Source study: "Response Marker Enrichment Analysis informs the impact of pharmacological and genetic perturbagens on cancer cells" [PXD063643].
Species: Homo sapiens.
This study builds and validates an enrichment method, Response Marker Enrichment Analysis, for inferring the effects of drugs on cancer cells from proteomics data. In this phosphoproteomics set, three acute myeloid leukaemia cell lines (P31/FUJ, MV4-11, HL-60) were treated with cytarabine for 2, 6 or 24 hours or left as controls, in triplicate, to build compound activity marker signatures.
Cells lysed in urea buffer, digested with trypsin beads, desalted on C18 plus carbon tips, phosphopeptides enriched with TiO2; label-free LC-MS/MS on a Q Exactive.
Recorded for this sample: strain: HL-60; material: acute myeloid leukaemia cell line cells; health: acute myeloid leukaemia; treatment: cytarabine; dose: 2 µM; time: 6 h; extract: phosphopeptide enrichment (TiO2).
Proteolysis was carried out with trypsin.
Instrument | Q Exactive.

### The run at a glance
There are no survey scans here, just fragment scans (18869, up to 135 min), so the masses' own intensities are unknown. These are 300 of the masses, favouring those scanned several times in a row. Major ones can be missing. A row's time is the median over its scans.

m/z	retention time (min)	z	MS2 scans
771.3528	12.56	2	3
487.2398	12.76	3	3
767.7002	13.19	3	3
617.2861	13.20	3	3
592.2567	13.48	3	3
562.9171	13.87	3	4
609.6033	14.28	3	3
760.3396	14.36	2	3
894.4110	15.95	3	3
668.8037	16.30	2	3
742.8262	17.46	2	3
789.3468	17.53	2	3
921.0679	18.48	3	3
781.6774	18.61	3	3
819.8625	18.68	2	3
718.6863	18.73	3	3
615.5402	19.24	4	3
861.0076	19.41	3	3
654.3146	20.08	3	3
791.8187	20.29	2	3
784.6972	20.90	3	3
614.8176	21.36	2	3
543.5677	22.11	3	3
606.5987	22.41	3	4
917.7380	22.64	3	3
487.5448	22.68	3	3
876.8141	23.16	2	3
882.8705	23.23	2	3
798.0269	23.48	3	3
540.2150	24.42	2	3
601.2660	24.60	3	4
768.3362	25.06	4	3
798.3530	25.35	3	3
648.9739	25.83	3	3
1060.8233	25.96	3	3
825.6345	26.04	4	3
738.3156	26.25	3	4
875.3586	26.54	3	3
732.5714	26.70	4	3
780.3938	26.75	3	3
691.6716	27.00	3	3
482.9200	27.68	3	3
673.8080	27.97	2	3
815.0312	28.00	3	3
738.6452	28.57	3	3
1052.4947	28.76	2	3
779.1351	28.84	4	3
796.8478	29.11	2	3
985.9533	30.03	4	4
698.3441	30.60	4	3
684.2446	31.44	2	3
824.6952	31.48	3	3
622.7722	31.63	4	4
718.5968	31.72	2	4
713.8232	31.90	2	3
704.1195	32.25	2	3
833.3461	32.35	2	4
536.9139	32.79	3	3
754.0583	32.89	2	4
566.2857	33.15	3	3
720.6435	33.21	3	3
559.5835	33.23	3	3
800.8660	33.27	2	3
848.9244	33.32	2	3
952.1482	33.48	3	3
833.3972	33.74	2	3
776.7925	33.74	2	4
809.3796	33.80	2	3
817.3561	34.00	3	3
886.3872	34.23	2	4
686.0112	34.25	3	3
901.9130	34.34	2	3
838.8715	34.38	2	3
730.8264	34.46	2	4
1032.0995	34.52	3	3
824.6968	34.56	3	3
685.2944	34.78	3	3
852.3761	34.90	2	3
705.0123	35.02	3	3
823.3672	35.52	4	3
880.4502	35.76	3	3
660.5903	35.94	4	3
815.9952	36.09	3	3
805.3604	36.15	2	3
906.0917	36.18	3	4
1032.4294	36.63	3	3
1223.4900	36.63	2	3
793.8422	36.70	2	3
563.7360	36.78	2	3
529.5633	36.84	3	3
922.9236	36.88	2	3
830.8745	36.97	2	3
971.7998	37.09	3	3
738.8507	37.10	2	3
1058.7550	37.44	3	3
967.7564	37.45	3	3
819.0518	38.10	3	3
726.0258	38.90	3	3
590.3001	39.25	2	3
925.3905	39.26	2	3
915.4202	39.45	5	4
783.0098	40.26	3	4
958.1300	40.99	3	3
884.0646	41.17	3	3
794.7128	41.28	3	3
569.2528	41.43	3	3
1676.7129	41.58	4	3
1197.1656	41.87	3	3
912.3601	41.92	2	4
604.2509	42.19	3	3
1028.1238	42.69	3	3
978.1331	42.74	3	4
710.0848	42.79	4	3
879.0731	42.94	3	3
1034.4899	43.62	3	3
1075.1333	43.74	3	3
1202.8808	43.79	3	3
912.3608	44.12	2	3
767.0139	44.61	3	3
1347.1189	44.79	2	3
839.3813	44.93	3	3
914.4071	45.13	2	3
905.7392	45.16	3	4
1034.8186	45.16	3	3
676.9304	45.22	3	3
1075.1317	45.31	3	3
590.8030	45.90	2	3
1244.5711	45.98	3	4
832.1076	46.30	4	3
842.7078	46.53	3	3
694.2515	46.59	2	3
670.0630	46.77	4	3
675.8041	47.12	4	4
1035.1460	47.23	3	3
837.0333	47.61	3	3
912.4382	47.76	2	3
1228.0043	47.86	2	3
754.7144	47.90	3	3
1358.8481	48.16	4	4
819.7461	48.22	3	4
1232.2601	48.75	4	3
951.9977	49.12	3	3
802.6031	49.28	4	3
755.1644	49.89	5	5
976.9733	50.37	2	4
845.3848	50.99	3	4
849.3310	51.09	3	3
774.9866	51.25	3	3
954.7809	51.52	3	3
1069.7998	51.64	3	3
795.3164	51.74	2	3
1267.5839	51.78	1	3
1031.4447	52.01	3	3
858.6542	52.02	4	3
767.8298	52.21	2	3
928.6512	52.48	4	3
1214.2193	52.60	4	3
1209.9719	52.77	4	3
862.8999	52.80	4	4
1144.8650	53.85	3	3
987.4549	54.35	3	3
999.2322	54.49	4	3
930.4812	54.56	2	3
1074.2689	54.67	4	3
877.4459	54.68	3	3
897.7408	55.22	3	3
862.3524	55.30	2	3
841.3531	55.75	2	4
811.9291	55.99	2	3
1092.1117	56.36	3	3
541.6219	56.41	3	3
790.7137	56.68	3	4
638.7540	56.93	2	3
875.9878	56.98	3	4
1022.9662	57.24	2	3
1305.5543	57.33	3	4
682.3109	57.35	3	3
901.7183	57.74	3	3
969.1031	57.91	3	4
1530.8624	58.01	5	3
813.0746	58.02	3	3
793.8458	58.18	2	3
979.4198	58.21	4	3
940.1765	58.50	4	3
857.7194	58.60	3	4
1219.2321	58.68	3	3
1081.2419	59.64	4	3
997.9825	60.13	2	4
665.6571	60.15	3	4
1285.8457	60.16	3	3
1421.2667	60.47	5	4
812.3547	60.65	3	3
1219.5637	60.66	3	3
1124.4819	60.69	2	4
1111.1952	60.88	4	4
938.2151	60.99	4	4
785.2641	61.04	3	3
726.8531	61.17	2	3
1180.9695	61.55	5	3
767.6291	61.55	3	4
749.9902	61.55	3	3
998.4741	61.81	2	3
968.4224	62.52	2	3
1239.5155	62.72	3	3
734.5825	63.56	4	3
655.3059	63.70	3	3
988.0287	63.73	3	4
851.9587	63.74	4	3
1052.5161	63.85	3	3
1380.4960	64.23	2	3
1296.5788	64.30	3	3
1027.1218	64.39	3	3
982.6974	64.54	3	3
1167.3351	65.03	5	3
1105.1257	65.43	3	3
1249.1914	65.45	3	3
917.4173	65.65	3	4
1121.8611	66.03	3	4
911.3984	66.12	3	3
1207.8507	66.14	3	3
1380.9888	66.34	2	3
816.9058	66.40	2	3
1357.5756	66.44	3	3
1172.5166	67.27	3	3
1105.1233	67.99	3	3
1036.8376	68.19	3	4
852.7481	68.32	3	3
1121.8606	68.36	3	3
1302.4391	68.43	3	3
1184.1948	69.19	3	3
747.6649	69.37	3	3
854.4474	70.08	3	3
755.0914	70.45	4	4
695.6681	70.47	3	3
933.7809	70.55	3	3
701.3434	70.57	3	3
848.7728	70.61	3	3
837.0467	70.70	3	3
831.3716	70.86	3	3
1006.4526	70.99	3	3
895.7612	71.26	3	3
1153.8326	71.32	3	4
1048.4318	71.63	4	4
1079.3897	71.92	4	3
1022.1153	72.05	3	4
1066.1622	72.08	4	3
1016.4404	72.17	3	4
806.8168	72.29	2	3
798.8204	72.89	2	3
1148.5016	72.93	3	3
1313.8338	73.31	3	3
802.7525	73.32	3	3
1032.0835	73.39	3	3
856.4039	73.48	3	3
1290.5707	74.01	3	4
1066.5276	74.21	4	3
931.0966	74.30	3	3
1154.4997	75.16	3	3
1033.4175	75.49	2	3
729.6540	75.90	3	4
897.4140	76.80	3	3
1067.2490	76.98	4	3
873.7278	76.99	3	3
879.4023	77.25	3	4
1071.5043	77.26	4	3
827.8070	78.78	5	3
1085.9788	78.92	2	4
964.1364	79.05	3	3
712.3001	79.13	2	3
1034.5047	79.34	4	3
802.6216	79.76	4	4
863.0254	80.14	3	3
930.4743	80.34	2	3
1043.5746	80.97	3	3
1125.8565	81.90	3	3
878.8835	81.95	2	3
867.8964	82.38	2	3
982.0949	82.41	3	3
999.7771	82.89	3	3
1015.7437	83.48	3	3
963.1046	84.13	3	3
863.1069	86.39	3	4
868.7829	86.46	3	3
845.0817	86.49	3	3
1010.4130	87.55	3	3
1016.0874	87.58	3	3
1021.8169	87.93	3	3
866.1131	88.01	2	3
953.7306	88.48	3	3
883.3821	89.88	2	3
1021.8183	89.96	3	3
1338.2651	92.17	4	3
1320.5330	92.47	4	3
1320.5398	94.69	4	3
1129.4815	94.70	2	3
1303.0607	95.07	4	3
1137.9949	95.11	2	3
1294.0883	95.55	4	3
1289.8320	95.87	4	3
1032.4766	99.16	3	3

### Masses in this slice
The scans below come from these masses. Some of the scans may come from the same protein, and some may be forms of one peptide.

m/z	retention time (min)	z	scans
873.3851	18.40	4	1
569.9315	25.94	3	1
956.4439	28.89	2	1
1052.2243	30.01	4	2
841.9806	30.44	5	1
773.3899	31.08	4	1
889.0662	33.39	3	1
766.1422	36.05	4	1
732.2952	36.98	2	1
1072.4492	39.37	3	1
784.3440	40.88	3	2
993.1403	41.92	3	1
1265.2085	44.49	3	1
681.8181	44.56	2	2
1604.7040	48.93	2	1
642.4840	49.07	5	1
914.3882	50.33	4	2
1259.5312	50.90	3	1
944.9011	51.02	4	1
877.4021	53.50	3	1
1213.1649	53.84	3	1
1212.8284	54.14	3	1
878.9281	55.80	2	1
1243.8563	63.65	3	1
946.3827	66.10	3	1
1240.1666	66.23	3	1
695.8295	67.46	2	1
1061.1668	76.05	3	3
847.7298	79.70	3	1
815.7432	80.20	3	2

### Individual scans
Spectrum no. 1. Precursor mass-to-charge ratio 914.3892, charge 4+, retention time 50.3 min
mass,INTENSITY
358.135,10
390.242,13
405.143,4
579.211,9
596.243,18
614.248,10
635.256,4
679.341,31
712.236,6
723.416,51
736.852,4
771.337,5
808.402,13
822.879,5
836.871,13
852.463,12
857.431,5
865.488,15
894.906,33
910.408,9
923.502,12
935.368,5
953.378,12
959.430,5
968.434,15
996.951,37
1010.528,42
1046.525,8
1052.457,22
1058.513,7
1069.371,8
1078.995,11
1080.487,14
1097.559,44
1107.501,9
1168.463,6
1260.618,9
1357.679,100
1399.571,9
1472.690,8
Possible identities:
* QGSGS[Phospho]SQPM[Oxidation]EVQEGYGFGSGDDPYSSAEPHVSGVK picked at isotope +1 (prob. 30%)
* QGS[Phospho]GSSQPM[Oxidation]EVQEGYGFGSGDDPYSSAEPHVSGVK picked at isotope +1 (prob. 30%)
* QGSGSS[Phospho]QPM[Oxidation]EVQEGYGFGSGDDPYSSAEPHVSGVK picked at isotope +1 (prob. 25%)
Protein: Transcription intermediary factor 1-beta (TRIM28, Q13263)
Labelled peaks under the best match:
390.242 y4
723.416 y7 +PHV
852.463 y8 +E
923.502 y9 +A
1010.528 y10 +S
1097.559 y11 +S
1260.618 y12 +Y
1357.679 y13 +P
679.341 y13++
1472.690 y14 +D
736.852 y14++
822.879 y16++ +GD
894.906 y18++ +GS
968.434 y19++ +F
996.951 y20++ +G
712.236 b7
959.430 y19-H2O++
614.248 b7-H3PO4

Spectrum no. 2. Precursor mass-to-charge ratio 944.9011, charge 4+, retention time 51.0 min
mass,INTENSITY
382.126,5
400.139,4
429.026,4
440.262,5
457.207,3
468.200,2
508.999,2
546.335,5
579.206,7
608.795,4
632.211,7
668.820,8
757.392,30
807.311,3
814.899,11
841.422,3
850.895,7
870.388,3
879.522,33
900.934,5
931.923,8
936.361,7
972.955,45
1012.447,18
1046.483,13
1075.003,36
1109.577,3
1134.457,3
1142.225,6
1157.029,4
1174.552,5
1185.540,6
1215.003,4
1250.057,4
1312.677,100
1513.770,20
Possible identities:
* [Gln->pyro-Glu]-QGSGSS[Phospho]QPMEVQEGYGFGSGDDPYSSAEPHVSGVKR (prob. 55%)
* [Gln->pyro-Glu]-QGSGS[Phospho]SQPMEVQEGYGFGSGDDPYSSAEPHVSGVKR (prob. 15%)
* [Gln->pyro-Glu]-QGS[Phospho]GSSQPMEVQEGYGFGSGDDPYSSAEPHVSGVKR (prob. 10%)
* [Gln->pyro-Glu]-QGSGSSQPMEVQEGY[Phospho]GFGSGDDPYSSAEPHVSGVKR (prob. 5%)
Protein: Transcription intermediary factor 1-beta (TRIM28, Q13263)
Labelled peaks under the best match:
546.335 y5
879.522 y8 +PHV
440.262 y8++
1513.770 y14
757.392 y14++
814.899 y15++ +D
900.934 y17++ +GD
972.955 y19++ +GS
1046.483 y20++ +F
1075.003 y21++ +G
400.139 b5

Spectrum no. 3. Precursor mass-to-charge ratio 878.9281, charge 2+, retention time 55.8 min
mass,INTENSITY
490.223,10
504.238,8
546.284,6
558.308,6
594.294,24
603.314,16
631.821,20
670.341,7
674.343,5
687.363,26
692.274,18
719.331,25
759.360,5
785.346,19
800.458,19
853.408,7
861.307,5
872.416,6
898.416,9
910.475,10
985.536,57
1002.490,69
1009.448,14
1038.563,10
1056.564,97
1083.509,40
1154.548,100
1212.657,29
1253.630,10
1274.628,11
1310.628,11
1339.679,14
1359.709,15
Possible identities:
* LADFGVAGQLTDT[Phospho]QIK (prob. 65%)
* LADFGVAGQLT[Phospho]DTQIK (prob. 25%)
Protein: Serine/threonine-protein kinase 26 (STK26, Q9P289) (or a close relative)
Labelled peaks under the best match:
785.346 y6
898.416 y7 +L
1083.509 y9 +GQ
1154.548 y10 +A
1253.630 y11 +V
1310.628 y12 +G
504.238 b5
603.314 b6 +V
674.343 b7 +A
687.363 y6-H3PO4
800.458 y7-H3PO4
1009.448 y8-NH3
985.536 y9-H3PO4
1056.564 y10-H3PO4
1212.657 y12-H3PO4
1359.709 y13-H3PO4

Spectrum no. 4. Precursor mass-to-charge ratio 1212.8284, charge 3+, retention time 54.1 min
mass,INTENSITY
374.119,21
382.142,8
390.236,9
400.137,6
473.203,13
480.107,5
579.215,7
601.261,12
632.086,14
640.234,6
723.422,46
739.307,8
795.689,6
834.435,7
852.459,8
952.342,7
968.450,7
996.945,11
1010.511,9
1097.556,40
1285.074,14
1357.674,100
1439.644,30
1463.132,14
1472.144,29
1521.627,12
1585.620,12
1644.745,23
Possible identities:
* [Gln->pyro-Glu]-QGS[Phospho]GSSQPM[Oxidation]EVQEGYGFGSGDDPYSSAEPHVSGVK (prob. 30%)
* [Gln->pyro-Glu]-QGSGS[Phospho]SQPM[Oxidation]EVQEGYGFGSGDDPYSSAEPHVSGVK (prob. 30%)
* [Gln->pyro-Glu]-QGSGSS[Phospho]QPM[Oxidation]EVQEGYGFGSGDDPYSSAEPHVSGVK (prob. 25%)
Protein: Transcription intermediary factor 1-beta (TRIM28, Q13263)
Labelled peaks under the best match:
390.236 y4
723.422 y7 +PHV
852.459 y8 +E
1010.511 y10 +SA
1097.556 y11 +S
1357.674 y13 +PY
1644.745 y16 +GDD
968.450 y19++ +FGS
996.945 y20++ +G
1285.074 y25++
480.107 b5
834.435 y8-H2O
1463.132 y28-NH3++
382.142 b5-H3PO4
473.203 PM[Oxidation]EV internal
601.261 PM[Oxidation]EVQ internal

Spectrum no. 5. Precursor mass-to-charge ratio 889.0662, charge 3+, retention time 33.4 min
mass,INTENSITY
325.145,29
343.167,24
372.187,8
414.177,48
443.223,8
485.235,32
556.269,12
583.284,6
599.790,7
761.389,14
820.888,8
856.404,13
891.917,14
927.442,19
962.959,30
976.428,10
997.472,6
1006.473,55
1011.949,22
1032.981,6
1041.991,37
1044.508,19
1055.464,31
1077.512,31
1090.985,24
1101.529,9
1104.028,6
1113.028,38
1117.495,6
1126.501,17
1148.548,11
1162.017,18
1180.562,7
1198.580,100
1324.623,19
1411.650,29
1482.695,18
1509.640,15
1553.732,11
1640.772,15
Possible identities:
* [Acetyl]-AASAAAASAAAASAASGS[Phospho]PGPGEGSAGGEKR (prob. 95%)
Protein: Transcription intermediary factor 1-beta (TRIM28, Q13263)
Labelled peaks:
761.389 y8
1044.508 y11 +PGE
1101.529 y12 +G
1198.580 y13 +P
599.790 y13++
1509.640 y16 +SGS[Phospho]
976.428 y22++
1011.949 y23++ +A
1055.464 y24++ +S
1090.985 y25++ +A
1126.501 y26++ +A
1162.017 y27++ +A
485.235 b6
556.269 b7 +A
856.404 b11
927.442 b12 +A
372.187 y8-H2O++
1180.562 y13-H2O
1324.623 y15-H3PO4
1411.650 y16-H3PO4
1482.695 y17-H3PO4
1553.732 y18-H3PO4
1640.772 y19-H3PO4
820.888 y19-H3PO4++
891.917 y21-H3PO4++
962.959 y23-H3PO4++
1006.473 y24-H3PO4++
1041.991 y25-H3PO4++
1077.512 y26-H3PO4++
1117.495 y26-H2O++
1113.028 y27-H3PO4++
1148.548 y28-H3PO4++
325.145 b4-H2O

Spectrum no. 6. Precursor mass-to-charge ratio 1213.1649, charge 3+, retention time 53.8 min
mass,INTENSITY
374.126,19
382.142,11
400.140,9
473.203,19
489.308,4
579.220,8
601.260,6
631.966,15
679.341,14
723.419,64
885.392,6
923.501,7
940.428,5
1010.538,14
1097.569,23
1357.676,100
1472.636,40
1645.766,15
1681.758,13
Possible identities:
* QGSGSS[Phospho]QPMEVQEGYGFGSGDDPYSSAEPHVSGVK (prob. 15%)
* QGSGSSQPMEVQEGYGFGS[Phospho]GDDPYSSAEPHVSGVK (prob. 15%)
* QGSGS[Phospho]SQPMEVQEGYGFGSGDDPYSSAEPHVSGVK (prob. 10%)
* QGS[Phospho]GSSQPMEVQEGYGFGSGDDPYSSAEPHVSGVK (prob. 10%)
Protein: Transcription intermediary factor 1-beta (TRIM28, Q13263), if the peptide is right
Labelled peaks under the best match:
489.308 y5
723.419 y7 +PH
923.501 y9 +AE
1010.538 y10 +S
1097.569 y11 +S
1357.676 y13 +PY
679.341 y13++
400.140 b5-NH3

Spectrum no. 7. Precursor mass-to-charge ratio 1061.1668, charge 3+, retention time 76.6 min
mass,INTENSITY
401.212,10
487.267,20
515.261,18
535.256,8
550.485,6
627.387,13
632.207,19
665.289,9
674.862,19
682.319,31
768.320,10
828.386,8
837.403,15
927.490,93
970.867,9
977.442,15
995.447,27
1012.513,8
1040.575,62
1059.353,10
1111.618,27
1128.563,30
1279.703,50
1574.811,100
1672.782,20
Possible identities:
* VTAGWPSEPGQGDLNPES[Phospho]PAALGQDLLEPR (prob. 90%)
Protein: Ras-responsive element-binding protein 1 (RREB1, Q92766)
Labelled peaks:
401.212 y3 +EPR
627.387 y5 +LL
927.490 y8 +GQD
1040.575 y9 +L
1111.618 y10 +A
1279.703 y12 +PA
1672.782 y15 +PES[Phospho]
515.261 b5
828.386 b8 +PSE
674.862 y13-H3PO4++
1574.811 y15-H3PO4
1128.563 y22-H3PO4++
487.267 a5

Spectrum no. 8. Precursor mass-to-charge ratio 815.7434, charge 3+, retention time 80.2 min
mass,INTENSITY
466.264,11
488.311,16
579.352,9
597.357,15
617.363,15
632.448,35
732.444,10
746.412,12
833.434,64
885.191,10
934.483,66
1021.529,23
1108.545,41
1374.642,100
Possible identities:
* SILTS[Phospho]LLLNSSQSSTSEETVLR (prob. 25%)
* S[Phospho]ILTSLLLNSSQSSTSEETVLR (prob. 25%)
* SILT[Phospho]SLLLNSSQSSTSEETVLR (prob. 15%)
* SILTSLLLNS[Phospho]SQSSTSEETVLR (prob. 15%)
Protein: Transcription intermediary factor 1-alpha (TRIM24, O15164), if the peptide is right
Labelled peaks under the best match:
488.311 y4
617.363 y5 +E
746.412 y6 +E
833.434 y7 +S
934.483 y8 +T
1021.529 y9 +S
1108.545 y10 +S
597.357 b6-H3PO4

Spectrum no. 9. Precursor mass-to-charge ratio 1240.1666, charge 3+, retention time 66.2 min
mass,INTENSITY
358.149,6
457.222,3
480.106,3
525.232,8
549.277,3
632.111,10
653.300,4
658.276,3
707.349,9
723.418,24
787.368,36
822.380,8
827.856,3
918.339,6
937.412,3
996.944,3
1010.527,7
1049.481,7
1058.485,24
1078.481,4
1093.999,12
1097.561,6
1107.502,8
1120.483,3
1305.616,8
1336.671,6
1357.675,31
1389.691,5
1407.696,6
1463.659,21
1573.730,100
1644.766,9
Possible identities:
* QGS[Phospho]GSS[Phospho]QPMEVQEGYGFGSGDDPYSSAEPHVSGVK picked at isotope +1 (prob. 20%)
* QGS[Phospho]GS[Phospho]SQPMEVQEGYGFGSGDDPYSSAEPHVSGVK picked at isotope +1 (prob. 20%)
* QGSGS[Phospho]S[Phospho]QPMEVQEGYGFGSGDDPYSSAEPHVSGVK picked at isotope +1 (prob. 15%)
Protein: Transcription intermediary factor 1-beta (TRIM28, Q13263), if the peptide is right
Labelled peaks under the best match:
723.418 y7
1010.527 y10 +SAE
1097.561 y11 +S
549.277 y11++
1357.675 y13 +PY
1644.766 y16 +GDD
996.944 y20++
1078.481 y21++ +Y
1463.659 y28++
480.106 b5-NH3

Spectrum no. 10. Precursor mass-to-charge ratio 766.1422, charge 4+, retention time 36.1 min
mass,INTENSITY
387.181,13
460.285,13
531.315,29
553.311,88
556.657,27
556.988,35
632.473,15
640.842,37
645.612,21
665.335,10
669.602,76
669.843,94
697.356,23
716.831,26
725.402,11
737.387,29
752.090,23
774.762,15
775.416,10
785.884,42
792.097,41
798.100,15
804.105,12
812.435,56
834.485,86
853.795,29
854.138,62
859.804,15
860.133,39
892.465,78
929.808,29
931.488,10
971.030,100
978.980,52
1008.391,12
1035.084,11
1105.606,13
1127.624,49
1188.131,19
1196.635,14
Possible identities:
* SGLEPASS[Phospho]PSKGSEPRPLVPPVSGHATIAR (prob. 60%)
* SGLEPAS[Phospho]SPSKGSEPRPLVPPVSGHATIAR (prob. 15%)
* SGLEPASSPS[Phospho]KGSEPRPLVPPVSGHATIAR (prob. 10%)
Protein: Nuclear receptor corepressor 2 (NCOR2, Q9Y618)
Labelled peaks under the best match:
460.285 y4
531.315 y5 +A
725.402 y7 +GH
812.435 y8 +S
1105.606 y11 +PPV
553.311 y11++
834.485 y16++
556.657 y16+++
971.030 y19++ +GSE
1035.084 y20++ +K
892.465 y26+++
387.181 b4
978.980 b19++
556.988 y16+++ 13C

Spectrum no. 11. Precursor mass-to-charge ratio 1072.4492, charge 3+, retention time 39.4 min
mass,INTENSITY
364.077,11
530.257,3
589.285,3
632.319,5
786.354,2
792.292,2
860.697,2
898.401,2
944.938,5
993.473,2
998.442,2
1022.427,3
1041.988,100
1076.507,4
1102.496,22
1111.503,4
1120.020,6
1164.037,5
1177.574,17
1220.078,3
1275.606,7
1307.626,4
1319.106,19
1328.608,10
Possible identities:
* C[Carbamidomethyl]SDVSELSSS[Phospho]PPGPYHQEPYVC[Carbamidomethyl]KPEER picked at isotope +1 (prob. 85%)
Protein: 5'-AMP-activated protein kinase subunit beta-1 (PRKAB1, Q9Y478)
Labelled peaks:
530.257 y4
1177.574 y9
589.285 y9++
786.354 y12++ +HQE
944.938 y15++ +GPY
993.473 y16++ +P
1041.988 y17++ +P
1076.507 y18-H3PO4++
1120.020 y19-H3PO4++
1220.078 y21-H3PO4++

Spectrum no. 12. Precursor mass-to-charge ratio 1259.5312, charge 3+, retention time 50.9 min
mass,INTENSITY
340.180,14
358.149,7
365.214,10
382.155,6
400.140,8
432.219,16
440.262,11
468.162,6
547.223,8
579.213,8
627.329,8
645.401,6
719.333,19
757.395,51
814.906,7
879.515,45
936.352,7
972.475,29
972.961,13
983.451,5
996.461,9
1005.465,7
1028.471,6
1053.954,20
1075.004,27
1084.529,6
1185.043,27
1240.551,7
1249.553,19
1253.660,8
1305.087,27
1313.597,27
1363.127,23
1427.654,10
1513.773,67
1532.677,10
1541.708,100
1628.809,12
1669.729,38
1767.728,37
Possible identities:
* [Gln->pyro-Glu]-QGSGSS[Phospho]QPMEVQEGYGFGSGDDPYSSAEPHVSGVKR (prob. 35%)
* [Gln->pyro-Glu]-QGSGS[Phospho]SQPMEVQEGYGFGSGDDPYSSAEPHVSGVKR (prob. 30%)
* [Gln->pyro-Glu]-QGS[Phospho]GSSQPMEVQEGYGFGSGDDPYSSAEPHVSGVKR (prob. 20%)
Protein: Transcription intermediary factor 1-beta (TRIM28, Q13263)
Labelled peaks under the best match:
645.401 y6
879.515 y8 +PH
440.262 y8++
1253.660 y12
627.329 y12++
1513.773 y14 +PY
757.395 y14++
1628.809 y15 +D
814.906 y15++
972.961 y19++
1075.004 y21++ +GF
1185.043 y23++ +GY
1249.553 y24++ +E
1313.597 y25++ +Q
1363.127 y26++ +V
1427.654 y27++ +E
1541.708 y29++ +PM
400.140 b5
1240.551 y24-H2O++
1305.087 y25-NH3++
1532.677 y29-H2O++

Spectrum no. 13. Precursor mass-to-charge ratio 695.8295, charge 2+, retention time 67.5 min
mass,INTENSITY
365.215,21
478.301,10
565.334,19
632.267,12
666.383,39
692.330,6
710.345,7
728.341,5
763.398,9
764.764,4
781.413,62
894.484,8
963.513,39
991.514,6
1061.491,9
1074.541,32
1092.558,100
Possible identities:
* SLES[Phospho]LDTSLFAK (prob. 99%)
Protein: Splicing factor 3A subunit 3 (SF3A3, Q12874)
Labelled peaks:
365.215 y3 +FAK
478.301 y4 +L
565.334 y5 +S
666.383 y6 +T
781.413 y7 +D
894.484 y8 +L
1061.491 y9 +S[Phospho]
763.398 y7-H2O
963.513 y9-H3PO4
1092.558 y10-H3PO4
728.341 b7-H3PO4

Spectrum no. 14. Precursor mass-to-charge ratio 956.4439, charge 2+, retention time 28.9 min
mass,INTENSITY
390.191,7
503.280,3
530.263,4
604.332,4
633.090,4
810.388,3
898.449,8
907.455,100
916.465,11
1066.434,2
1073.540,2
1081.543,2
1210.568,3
Possible identities:
* ASQSRPNS[Phospho]SALETLGGEK (prob. 65%)
* ASQSRPNSS[Phospho]ALETLGGEK (prob. 20%)
Protein: Serine/threonine-protein kinase 10 (STK10, O94804)
Labelled peaks under the best match:
390.191 y4
503.280 y5 +L
604.332 y6 +T
530.263 b5
1066.434 b10
1073.540 y11-H3PO4
810.388 b8-H3PO4
1081.543 b11-H3PO4
1210.568 b12-H3PO4
907.455 parent-H3PO4++

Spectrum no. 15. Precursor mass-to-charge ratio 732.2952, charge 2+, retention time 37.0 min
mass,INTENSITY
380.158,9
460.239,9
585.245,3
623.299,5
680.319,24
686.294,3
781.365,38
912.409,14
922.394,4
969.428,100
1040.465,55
Possible identities:
* GAS[Phospho]QAGMTGYGMPR (prob. 99%)
Protein: Transgelin-2 (TAGLN2, P37802) (or a close relative)
Labelled peaks:
460.239 y4
623.299 y5 +Y
680.319 y6 +G
781.365 y7 +T
912.409 y8 +M
969.428 y9 +G
1040.465 y10 +A
585.245 b7-H3PO4
686.294 b8-H3PO4

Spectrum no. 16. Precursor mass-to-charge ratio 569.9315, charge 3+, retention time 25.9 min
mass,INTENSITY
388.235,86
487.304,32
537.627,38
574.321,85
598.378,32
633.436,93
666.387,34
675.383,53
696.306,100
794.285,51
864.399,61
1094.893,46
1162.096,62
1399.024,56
Possible identities:
* [Acetyl]-AS[Phospho]QNRDPAATSVAAAR (prob. 90%)
Protein: Ubiquitin-conjugating enzyme E2 C (UBE2C, O00762)
Labelled peaks:
388.235 y4
487.304 y5 +V
574.321 y6 +S
675.383 y7 +T
794.285 b6
696.306 b13++
864.399 b8-H3PO4

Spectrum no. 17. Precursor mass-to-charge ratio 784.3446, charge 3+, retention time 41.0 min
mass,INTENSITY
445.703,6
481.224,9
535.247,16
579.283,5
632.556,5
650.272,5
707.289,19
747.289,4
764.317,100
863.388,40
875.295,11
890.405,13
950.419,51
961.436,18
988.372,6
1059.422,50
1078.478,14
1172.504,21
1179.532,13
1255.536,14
Possible identities:
* DHT[Phospho]PSQELALTQSVGGDSSADR (prob. 70%)
* DHTPS[Phospho]QELALTQSVGGDSSADR (prob. 30%)
Protein: N(6)-adenosine-methyltransferase catalytic subunit METTL3 (METTL3, Q86U44)
Labelled peaks under the best match:
535.247 y5
650.272 y6 +D
707.289 y7 +G
764.317 y8 +G
863.388 y9 +V
950.419 y10 +S
1078.478 y11 +Q
1179.532 y12 +T
875.295 b7
988.372 b8 +L
1059.422 b9 +A
1172.504 b10 +L
747.289 y8-NH3
890.405 b8-H3PO4
445.703 b8-H3PO4++
961.436 b9-H3PO4
481.224 b9-H3PO4++
1255.536 b11-H2O

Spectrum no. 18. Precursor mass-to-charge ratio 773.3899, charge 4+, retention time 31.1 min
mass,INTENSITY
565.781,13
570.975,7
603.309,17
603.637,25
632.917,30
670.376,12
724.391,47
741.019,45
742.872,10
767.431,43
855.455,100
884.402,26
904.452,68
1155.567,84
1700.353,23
Possible identities:
* KQQQLEEEAAKPPEPEKPVS[Phospho]PPPIESK (prob. 60%)
Protein: Nuclear receptor corepressor 2 (NCOR2, Q9Y618), if the peptide is right
Labelled peaks:
670.376 y6
767.431 y7 +P
565.781 y10++ +PVS[Phospho]
742.872 y13++ +PEK
904.452 y16++ +PPE
603.309 y16+++
1155.567 b10
855.455 y16-H3PO4++

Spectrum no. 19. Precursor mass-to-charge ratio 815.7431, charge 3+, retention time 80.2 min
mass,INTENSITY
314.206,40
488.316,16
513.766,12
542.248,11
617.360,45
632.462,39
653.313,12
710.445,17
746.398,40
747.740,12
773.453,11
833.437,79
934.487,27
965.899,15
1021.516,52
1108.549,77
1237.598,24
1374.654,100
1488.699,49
Possible identities:
* SILTS[Phospho]LLLNSSQSSTSEETVLR (prob. 35%)
* SILTSLLLNSS[Phospho]QSSTSEETVLR (prob. 30%)
* SILTSLLLNS[Phospho]SQSSTSEETVLR (prob. 10%)
* SILT[Phospho]SLLLNSSQSSTSEETVLR (prob. 10%)
Protein: Transcription intermediary factor 1-alpha (TRIM24, O15164)
Labelled peaks under the best match:
488.316 y4
617.360 y5 +E
746.398 y6 +E
833.437 y7 +S
934.487 y8 +T
1021.516 y9 +S
1108.549 y10 +S
314.206 b3 +SIL
653.313 y12-H2O++
710.445 b7-H3PO4

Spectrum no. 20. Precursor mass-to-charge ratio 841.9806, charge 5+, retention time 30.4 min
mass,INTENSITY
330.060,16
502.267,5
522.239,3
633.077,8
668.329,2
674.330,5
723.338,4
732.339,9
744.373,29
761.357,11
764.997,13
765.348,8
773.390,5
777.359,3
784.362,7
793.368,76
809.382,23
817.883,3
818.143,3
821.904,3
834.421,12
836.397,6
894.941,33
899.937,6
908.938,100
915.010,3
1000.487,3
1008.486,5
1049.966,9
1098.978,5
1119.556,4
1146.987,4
Possible identities:
* SPRPQQDPARPQEPTMPPPETPSEGRQPS[Phospho]PSPS[Phospho]PTER (prob. 10%)
* SPRPQQDPARPQEPTMPPPET[Phospho]PSEGRQPS[Phospho]PSPSPTER (prob. 10%)
* SPRPQQDPARPQEPTMPPPETPSEGRQPSPS[Phospho]PS[Phospho]PTER (prob. 10%)
* SPRPQQDPARPQEPTMPPPET[Phospho]PSEGRQPSPSPS[Phospho]PTER (prob. 10%)
Protein: Protein PML (PML, P29590), if the peptide is right
Labelled peaks under the best match:
502.267 y4
1146.987 y20++
764.997 y20+++
809.382 b7
744.373 b13++
908.938 b16++ +PTM
668.329 y6-H3PO4
834.421 b15-H2O++
899.937 b16-H2O++

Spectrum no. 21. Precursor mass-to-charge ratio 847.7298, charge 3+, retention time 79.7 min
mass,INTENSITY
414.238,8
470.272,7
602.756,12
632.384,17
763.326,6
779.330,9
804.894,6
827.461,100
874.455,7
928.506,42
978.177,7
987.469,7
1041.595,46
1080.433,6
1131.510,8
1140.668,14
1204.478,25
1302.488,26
Possible identities:
* FLGQDSDGGS[Phospho]EEVVLTPAELIER (prob. 75%)
* FLGQDS[Phospho]DGGSEEVVLTPAELIER (prob. 15%)
Protein: DNA replication complex GINS protein SLD5 (GINS4, Q9BRT9)
Labelled peaks under the best match:
827.461 y7
414.238 y7++
928.506 y8 +T
1041.595 y9 +L
1140.668 y10 +V
763.326 b7
1204.478 b12-H3PO4

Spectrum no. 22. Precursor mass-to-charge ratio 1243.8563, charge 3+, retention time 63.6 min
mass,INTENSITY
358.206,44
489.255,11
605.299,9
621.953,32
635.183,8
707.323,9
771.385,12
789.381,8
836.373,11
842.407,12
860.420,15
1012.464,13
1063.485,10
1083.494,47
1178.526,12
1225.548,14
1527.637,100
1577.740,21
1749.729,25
Possible identities:
* ALHGEATNSMASDNQPEGMIS[Phospho]ESLDNLESMMPNK picked at isotope +1 (prob. 50%)
* ALHGEATNSMASDNQPEGMISES[Phospho]LDNLESMMPNK picked at isotope +1 (prob. 35%)
Protein: Double-stranded RNA-specific adenosine deaminase (ADAR, P55265)
Labelled peaks under the best match:
358.206 y3 +PNK
489.255 y4 +M
707.323 y6 +SM
836.373 y7 +E
1063.485 y9 +NL
1178.526 y10 +D
1012.464 b10
1083.494 b11 +A
1527.637 b15

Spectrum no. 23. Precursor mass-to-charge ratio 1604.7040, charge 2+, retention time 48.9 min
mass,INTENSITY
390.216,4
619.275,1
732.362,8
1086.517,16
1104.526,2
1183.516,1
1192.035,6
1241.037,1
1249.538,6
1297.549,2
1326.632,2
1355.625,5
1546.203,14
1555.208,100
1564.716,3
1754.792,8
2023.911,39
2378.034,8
Possible identities:
* LQAALDDEEAGGRPAMEPGN[Deamidated]GS[Phospho]LDLGGDSAGR picked at isotope +1 (prob. 90%)
Protein: Heterogeneous nuclear ribonucleoprotein U (HNRNPU, Q00839)
Labelled peaks:
390.216 y4
619.275 y7 +GGD
732.362 y8 +L
1241.037 y25++
1326.632 b13
1754.792 b17
2023.911 b20 +PGN[Deamidated]
1086.517 y12-H3PO4
1355.625 y15-H3PO4
1192.035 y25-H3PO4++
1249.538 y26-H3PO4++
2378.034 b24-H3PO4
1555.208 parent-H3PO4++

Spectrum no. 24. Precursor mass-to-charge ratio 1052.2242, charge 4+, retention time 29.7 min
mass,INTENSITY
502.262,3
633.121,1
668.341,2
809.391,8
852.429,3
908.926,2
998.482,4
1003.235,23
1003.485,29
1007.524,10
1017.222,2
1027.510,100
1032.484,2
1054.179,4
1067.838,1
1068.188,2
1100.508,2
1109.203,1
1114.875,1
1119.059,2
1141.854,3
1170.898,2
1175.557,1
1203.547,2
Possible identities:
* SPRPQQDPARPQEPTMPPPETPSEGRQPS[Phospho]PSPS[Phospho]PTER (prob. 15%)
* SPRPQQDPARPQEPTMPPPET[Phospho]PSEGRQPSPSPS[Phospho]PTER (prob. 10%)
* SPRPQQDPARPQEPTMPPPETPSEGRQPS[Phospho]PS[Phospho]PSPTER (prob. 10%)
* SPRPQQDPARPQEPTMPPPETPSEGRQPSPS[Phospho]PS[Phospho]PTER (prob. 5%)
Protein: Protein PML (PML, P29590), if the peptide is right
Labelled peaks under the best match:
502.262 y4
809.391 b7
908.926 b16++
1119.059 b20++
668.341 y6-H3PO4
852.429 y8-H3PO4

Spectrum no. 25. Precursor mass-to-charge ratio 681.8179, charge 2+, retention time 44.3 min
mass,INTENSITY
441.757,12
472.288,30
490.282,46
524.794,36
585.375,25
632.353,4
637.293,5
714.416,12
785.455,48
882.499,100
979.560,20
Possible identities:
* SES[Phospho]PPAELPSLR (prob. 95%)
Protein: E3 ubiquitin-protein ligase TRIP12 (TRIP12, Q14669)
Labelled peaks:
472.288 y4
585.375 y5 +L
714.416 y6 +E
785.455 y7 +A
882.499 y8 +P
441.757 y8++
979.560 y9 +P
490.282 y9++
524.794 y10-H3PO4++

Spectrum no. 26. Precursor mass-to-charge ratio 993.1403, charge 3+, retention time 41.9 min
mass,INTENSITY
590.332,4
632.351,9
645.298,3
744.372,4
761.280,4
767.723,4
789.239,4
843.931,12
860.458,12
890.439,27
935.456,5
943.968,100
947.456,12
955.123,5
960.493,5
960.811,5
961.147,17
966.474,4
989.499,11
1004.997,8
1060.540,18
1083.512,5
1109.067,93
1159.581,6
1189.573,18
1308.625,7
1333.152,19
Possible identities:
* S[Phospho]KSYNTPLLNPVQEHEAEGAAAGGTSIR (prob. 40%)
* SKS[Phospho]YNTPLLNPVQEHEAEGAAAGGTSIR (prob. 20%)
* SKSY[Phospho]NTPLLNPVQEHEAEGAAAGGTSIR (prob. 20%)
* SKSYNT[Phospho]PLLNPVQEHEAEGAAAGGTSIR (prob. 5%)
Protein: Proline-rich protein 5 (PRR5, P85299)
Labelled peaks under the best match:
590.332 y6
860.458 y10
989.499 y11 +E
1060.540 y12 +A
1189.573 y13 +E
890.439 y18++
947.456 y19++ +N
1109.067 y22++ +PLL
1159.581 y23++ +T
761.280 b6
1308.625 y14-H2O
1333.152 y26-NH3++
960.493 parent-H3PO4+++

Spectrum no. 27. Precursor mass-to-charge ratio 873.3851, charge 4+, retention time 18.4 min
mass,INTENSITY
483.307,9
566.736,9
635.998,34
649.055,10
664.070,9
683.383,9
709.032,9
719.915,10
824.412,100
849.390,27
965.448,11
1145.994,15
Possible identities:
* TENTHLKGMMGDLDPGEYMSMDFTNREQSR (prob. 45%)
Protein: Deuterosome assembly protein 1 (DEUP1, Q05D60), if the peptide is right
Labelled peaks:
1145.994 y19++
824.412 b7
849.390 b16++

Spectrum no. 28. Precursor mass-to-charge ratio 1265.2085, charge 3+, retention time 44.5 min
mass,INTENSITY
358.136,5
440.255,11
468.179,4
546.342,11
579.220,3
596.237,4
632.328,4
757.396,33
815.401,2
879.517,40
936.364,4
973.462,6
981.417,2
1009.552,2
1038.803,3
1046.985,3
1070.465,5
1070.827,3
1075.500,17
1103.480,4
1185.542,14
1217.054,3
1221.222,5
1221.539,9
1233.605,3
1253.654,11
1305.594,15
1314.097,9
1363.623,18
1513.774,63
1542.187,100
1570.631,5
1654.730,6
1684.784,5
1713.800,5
Possible identities:
* QGSGSS[Phospho]QPMEVQEGYGFGSGDDPYSSAEPHVSGVKR (prob. 20%)
* QGSGS[Phospho]SQPMEVQEGYGFGSGDDPYSSAEPHVSGVKR (prob. 15%)
* QGS[Phospho]GSSQPMEVQEGYGFGSGDDPYSSAEPHVSGVKR (prob. 10%)
* QGSGSSQPMEVQEGYGFGS[Phospho]GDDPYSSAEPHVSGVKR (prob. 10%)
Protein: Transcription intermediary factor 1-beta (TRIM28, Q13263), if the peptide is right
Labelled peaks under the best match:
546.342 y5
879.517 y8 +PHV
440.255 y8++
1253.654 y12
1513.774 y14 +PY
757.396 y14++
1070.465 b11-H3PO4

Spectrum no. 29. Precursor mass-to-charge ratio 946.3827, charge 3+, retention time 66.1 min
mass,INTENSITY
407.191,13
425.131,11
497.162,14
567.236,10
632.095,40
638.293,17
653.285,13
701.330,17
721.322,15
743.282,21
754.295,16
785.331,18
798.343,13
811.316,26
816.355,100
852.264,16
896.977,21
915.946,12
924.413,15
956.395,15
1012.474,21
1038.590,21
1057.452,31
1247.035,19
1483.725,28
Possible identities:
* YKDFFDPVES[Phospho]DEDITNVHDDELD (prob. 90%)
Protein: U3 small nucleolar ribonucleoprotein protein MPP10 (MPHOSPH10, O00566)
Labelled peaks:
743.282 y6
956.395 y8 +NV
1057.452 y9 +T
407.191 b3 +YKD
701.330 b5 +FF
816.355 b6 +D
1012.474 b8 +PV
798.343 b6-H2O
785.331 b13-H3PO4++
1247.035 b21-H3PO4++
497.162 HDDE internal

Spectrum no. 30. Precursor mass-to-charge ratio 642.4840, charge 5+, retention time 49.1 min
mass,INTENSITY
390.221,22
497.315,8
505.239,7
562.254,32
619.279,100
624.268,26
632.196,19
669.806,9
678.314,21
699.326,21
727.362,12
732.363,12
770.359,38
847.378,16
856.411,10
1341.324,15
Possible identities:
* LQAALDDEEAGGRPAMEPGN[Deamidated]GS[Phospho]LDLGGDSAGR picked at isotope +1 (prob. 90%)
Protein: Heterogeneous nuclear ribonucleoprotein U (HNRNPU, Q00839)
Labelled peaks:
505.239 y5
562.254 y6 +G
619.279 y7 +G
732.363 y8 +L
847.378 y9 +D
497.315 b5
727.362 b7 +DD
856.411 b8 +E
678.314 y15-H3PO4++

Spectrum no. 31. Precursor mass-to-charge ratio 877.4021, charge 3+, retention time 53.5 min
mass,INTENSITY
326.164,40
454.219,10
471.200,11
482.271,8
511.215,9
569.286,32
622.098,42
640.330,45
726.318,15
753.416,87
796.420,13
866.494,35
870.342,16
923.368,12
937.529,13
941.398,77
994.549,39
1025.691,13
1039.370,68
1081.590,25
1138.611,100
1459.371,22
Possible identities:
* S[Phospho]QENKGEDAPLDQGSGAILASTFSK (prob. 90%)
Protein: tRNA (guanine-N(7)-)-methyltransferase non-catalytic subunit WDR4 (WDR4, P57081)
Labelled peaks:
569.286 y5
640.330 y6 +A
753.416 y7 +L
866.494 y8 +I
937.529 y9 +A
994.549 y10 +G
1081.590 y11 +S
1138.611 y12 +G
796.420 y16++
1039.370 b9
941.398 b9-H3PO4
471.200 b9-H3PO4++
726.318 b14-H3PO4++

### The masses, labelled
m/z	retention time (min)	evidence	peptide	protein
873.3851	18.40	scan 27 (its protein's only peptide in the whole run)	TENTHLKGMMGDLDPGEYMSMDFTNREQSR (only a guess)	DEUP1, if the peptide is right (rests on one peptide)
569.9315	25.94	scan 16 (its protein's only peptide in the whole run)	[Acetyl]-AS[Phospho]QNRDPAATSVAAAR	UBE2C (rests on one peptide)
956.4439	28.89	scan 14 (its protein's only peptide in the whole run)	ASQSRPNS[Phospho]SALETLGGEK (site uncertain)	STK10 (rests on one peptide)
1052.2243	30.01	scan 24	SPRPQQDPARPQEPTMPPPETPSEGRQPS[Phospho]PSPS[Phospho]PTER (only a guess)	PML, if the peptide is right
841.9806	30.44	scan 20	SPRPQQDPARPQEPTMPPPETPSEGRQPS[Phospho]PSPS[Phospho]PTER (only a guess)	PML, if the peptide is right
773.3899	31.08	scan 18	KQQQLEEEAAKPPEPEKPVS[Phospho]PPPIESK (uncertain)	NCOR2, if the peptide is right
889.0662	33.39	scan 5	[Acetyl]-AASAAAASAAAASAASGS[Phospho]PGPGEGSAGGEKR	TRIM28
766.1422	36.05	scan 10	SGLEPASS[Phospho]PSKGSEPRPLVPPVSGHATIAR (site uncertain)	NCOR2
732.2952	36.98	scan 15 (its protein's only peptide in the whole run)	GAS[Phospho]QAGMTGYGMPR	TAGLN2 (or a close relative) (rests on one peptide)
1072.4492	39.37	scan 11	C[Carbamidomethyl]SDVSELSSS[Phospho]PPGPYHQEPYVC[Carbamidomethyl]KPEER picked at isotope +1	PRKAB1
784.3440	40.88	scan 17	DHT[Phospho]PSQELALTQSVGGDSSADR (site uncertain)	METTL3
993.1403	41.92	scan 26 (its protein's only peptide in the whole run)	S[Phospho]KSYNTPLLNPVQEHEAEGAAAGGTSIR (site uncertain)	PRR5 (rests on one peptide)
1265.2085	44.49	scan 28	QGSGSS[Phospho]QPMEVQEGYGFGSGDDPYSSAEPHVSGVKR (only a guess)	TRIM28, if the peptide is right
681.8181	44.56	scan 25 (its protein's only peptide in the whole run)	SES[Phospho]PPAELPSLR	TRIP12 (rests on one peptide)
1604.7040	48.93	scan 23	LQAALDDEEAGGRPAMEPGN[Deamidated]GS[Phospho]LDLGGDSAGR picked at isotope +1	HNRNPU
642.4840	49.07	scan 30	LQAALDDEEAGGRPAMEPGN[Deamidated]GS[Phospho]LDLGGDSAGR picked at isotope +1	HNRNPU
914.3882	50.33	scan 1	QGSGS[Phospho]SQPM[Oxidation]EVQEGYGFGSGDDPYSSAEPHVSGVK picked at isotope +1 (site uncertain)	TRIM28
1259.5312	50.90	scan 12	[Gln->pyro-Glu]-QGSGSS[Phospho]QPMEVQEGYGFGSGDDPYSSAEPHVSGVKR (site uncertain)	TRIM28
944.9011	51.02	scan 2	[Gln->pyro-Glu]-QGSGSS[Phospho]QPMEVQEGYGFGSGDDPYSSAEPHVSGVKR (site uncertain)	TRIM28
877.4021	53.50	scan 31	S[Phospho]QENKGEDAPLDQGSGAILASTFSK	WDR4
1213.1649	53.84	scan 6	QGSGSS[Phospho]QPMEVQEGYGFGSGDDPYSSAEPHVSGVK (only a guess)	TRIM28, if the peptide is right
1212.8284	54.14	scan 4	[Gln->pyro-Glu]-QGS[Phospho]GSSQPM[Oxidation]EVQEGYGFGSGDDPYSSAEPHVSGVK (site uncertain)	TRIM28
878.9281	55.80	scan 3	LADFGVAGQLTDT[Phospho]QIK (site uncertain)	STK26 (or a close relative)
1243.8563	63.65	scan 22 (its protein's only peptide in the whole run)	ALHGEATNSMASDNQPEGMIS[Phospho]ESLDNLESMMPNK picked at isotope +1 (site uncertain)	ADAR (rests on one peptide)
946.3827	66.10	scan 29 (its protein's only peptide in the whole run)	YKDFFDPVES[Phospho]DEDITNVHDDELD	MPHOSPH10 (rests on one peptide)
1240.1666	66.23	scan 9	QGS[Phospho]GSS[Phospho]QPMEVQEGYGFGSGDDPYSSAEPHVSGVK picked at isotope +1 (only a guess)	TRIM28, if the peptide is right
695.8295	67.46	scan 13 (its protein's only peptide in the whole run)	SLES[Phospho]LDTSLFAK	SF3A3 (rests on one peptide)
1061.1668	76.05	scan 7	VTAGWPSEPGQGDLNPES[Phospho]PAALGQDLLEPR	RREB1
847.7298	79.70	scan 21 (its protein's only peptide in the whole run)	FLGQDSDGGS[Phospho]EEVVLTPAELIER (site uncertain)	GINS4 (rests on one peptide)
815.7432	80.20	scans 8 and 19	SILTS[Phospho]LLLNSSQSSTSEETVLR (site uncertain)	TRIM24

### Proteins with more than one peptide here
- Scans 1, 2, 4, 5 and 12: 3 peptides of Transcription intermediary factor 1-beta (TRIM28, Q13263). These scans cover residues 2-32 and 435-470 of its 835 residues. Scans 6, 9 and 28 may belong here too.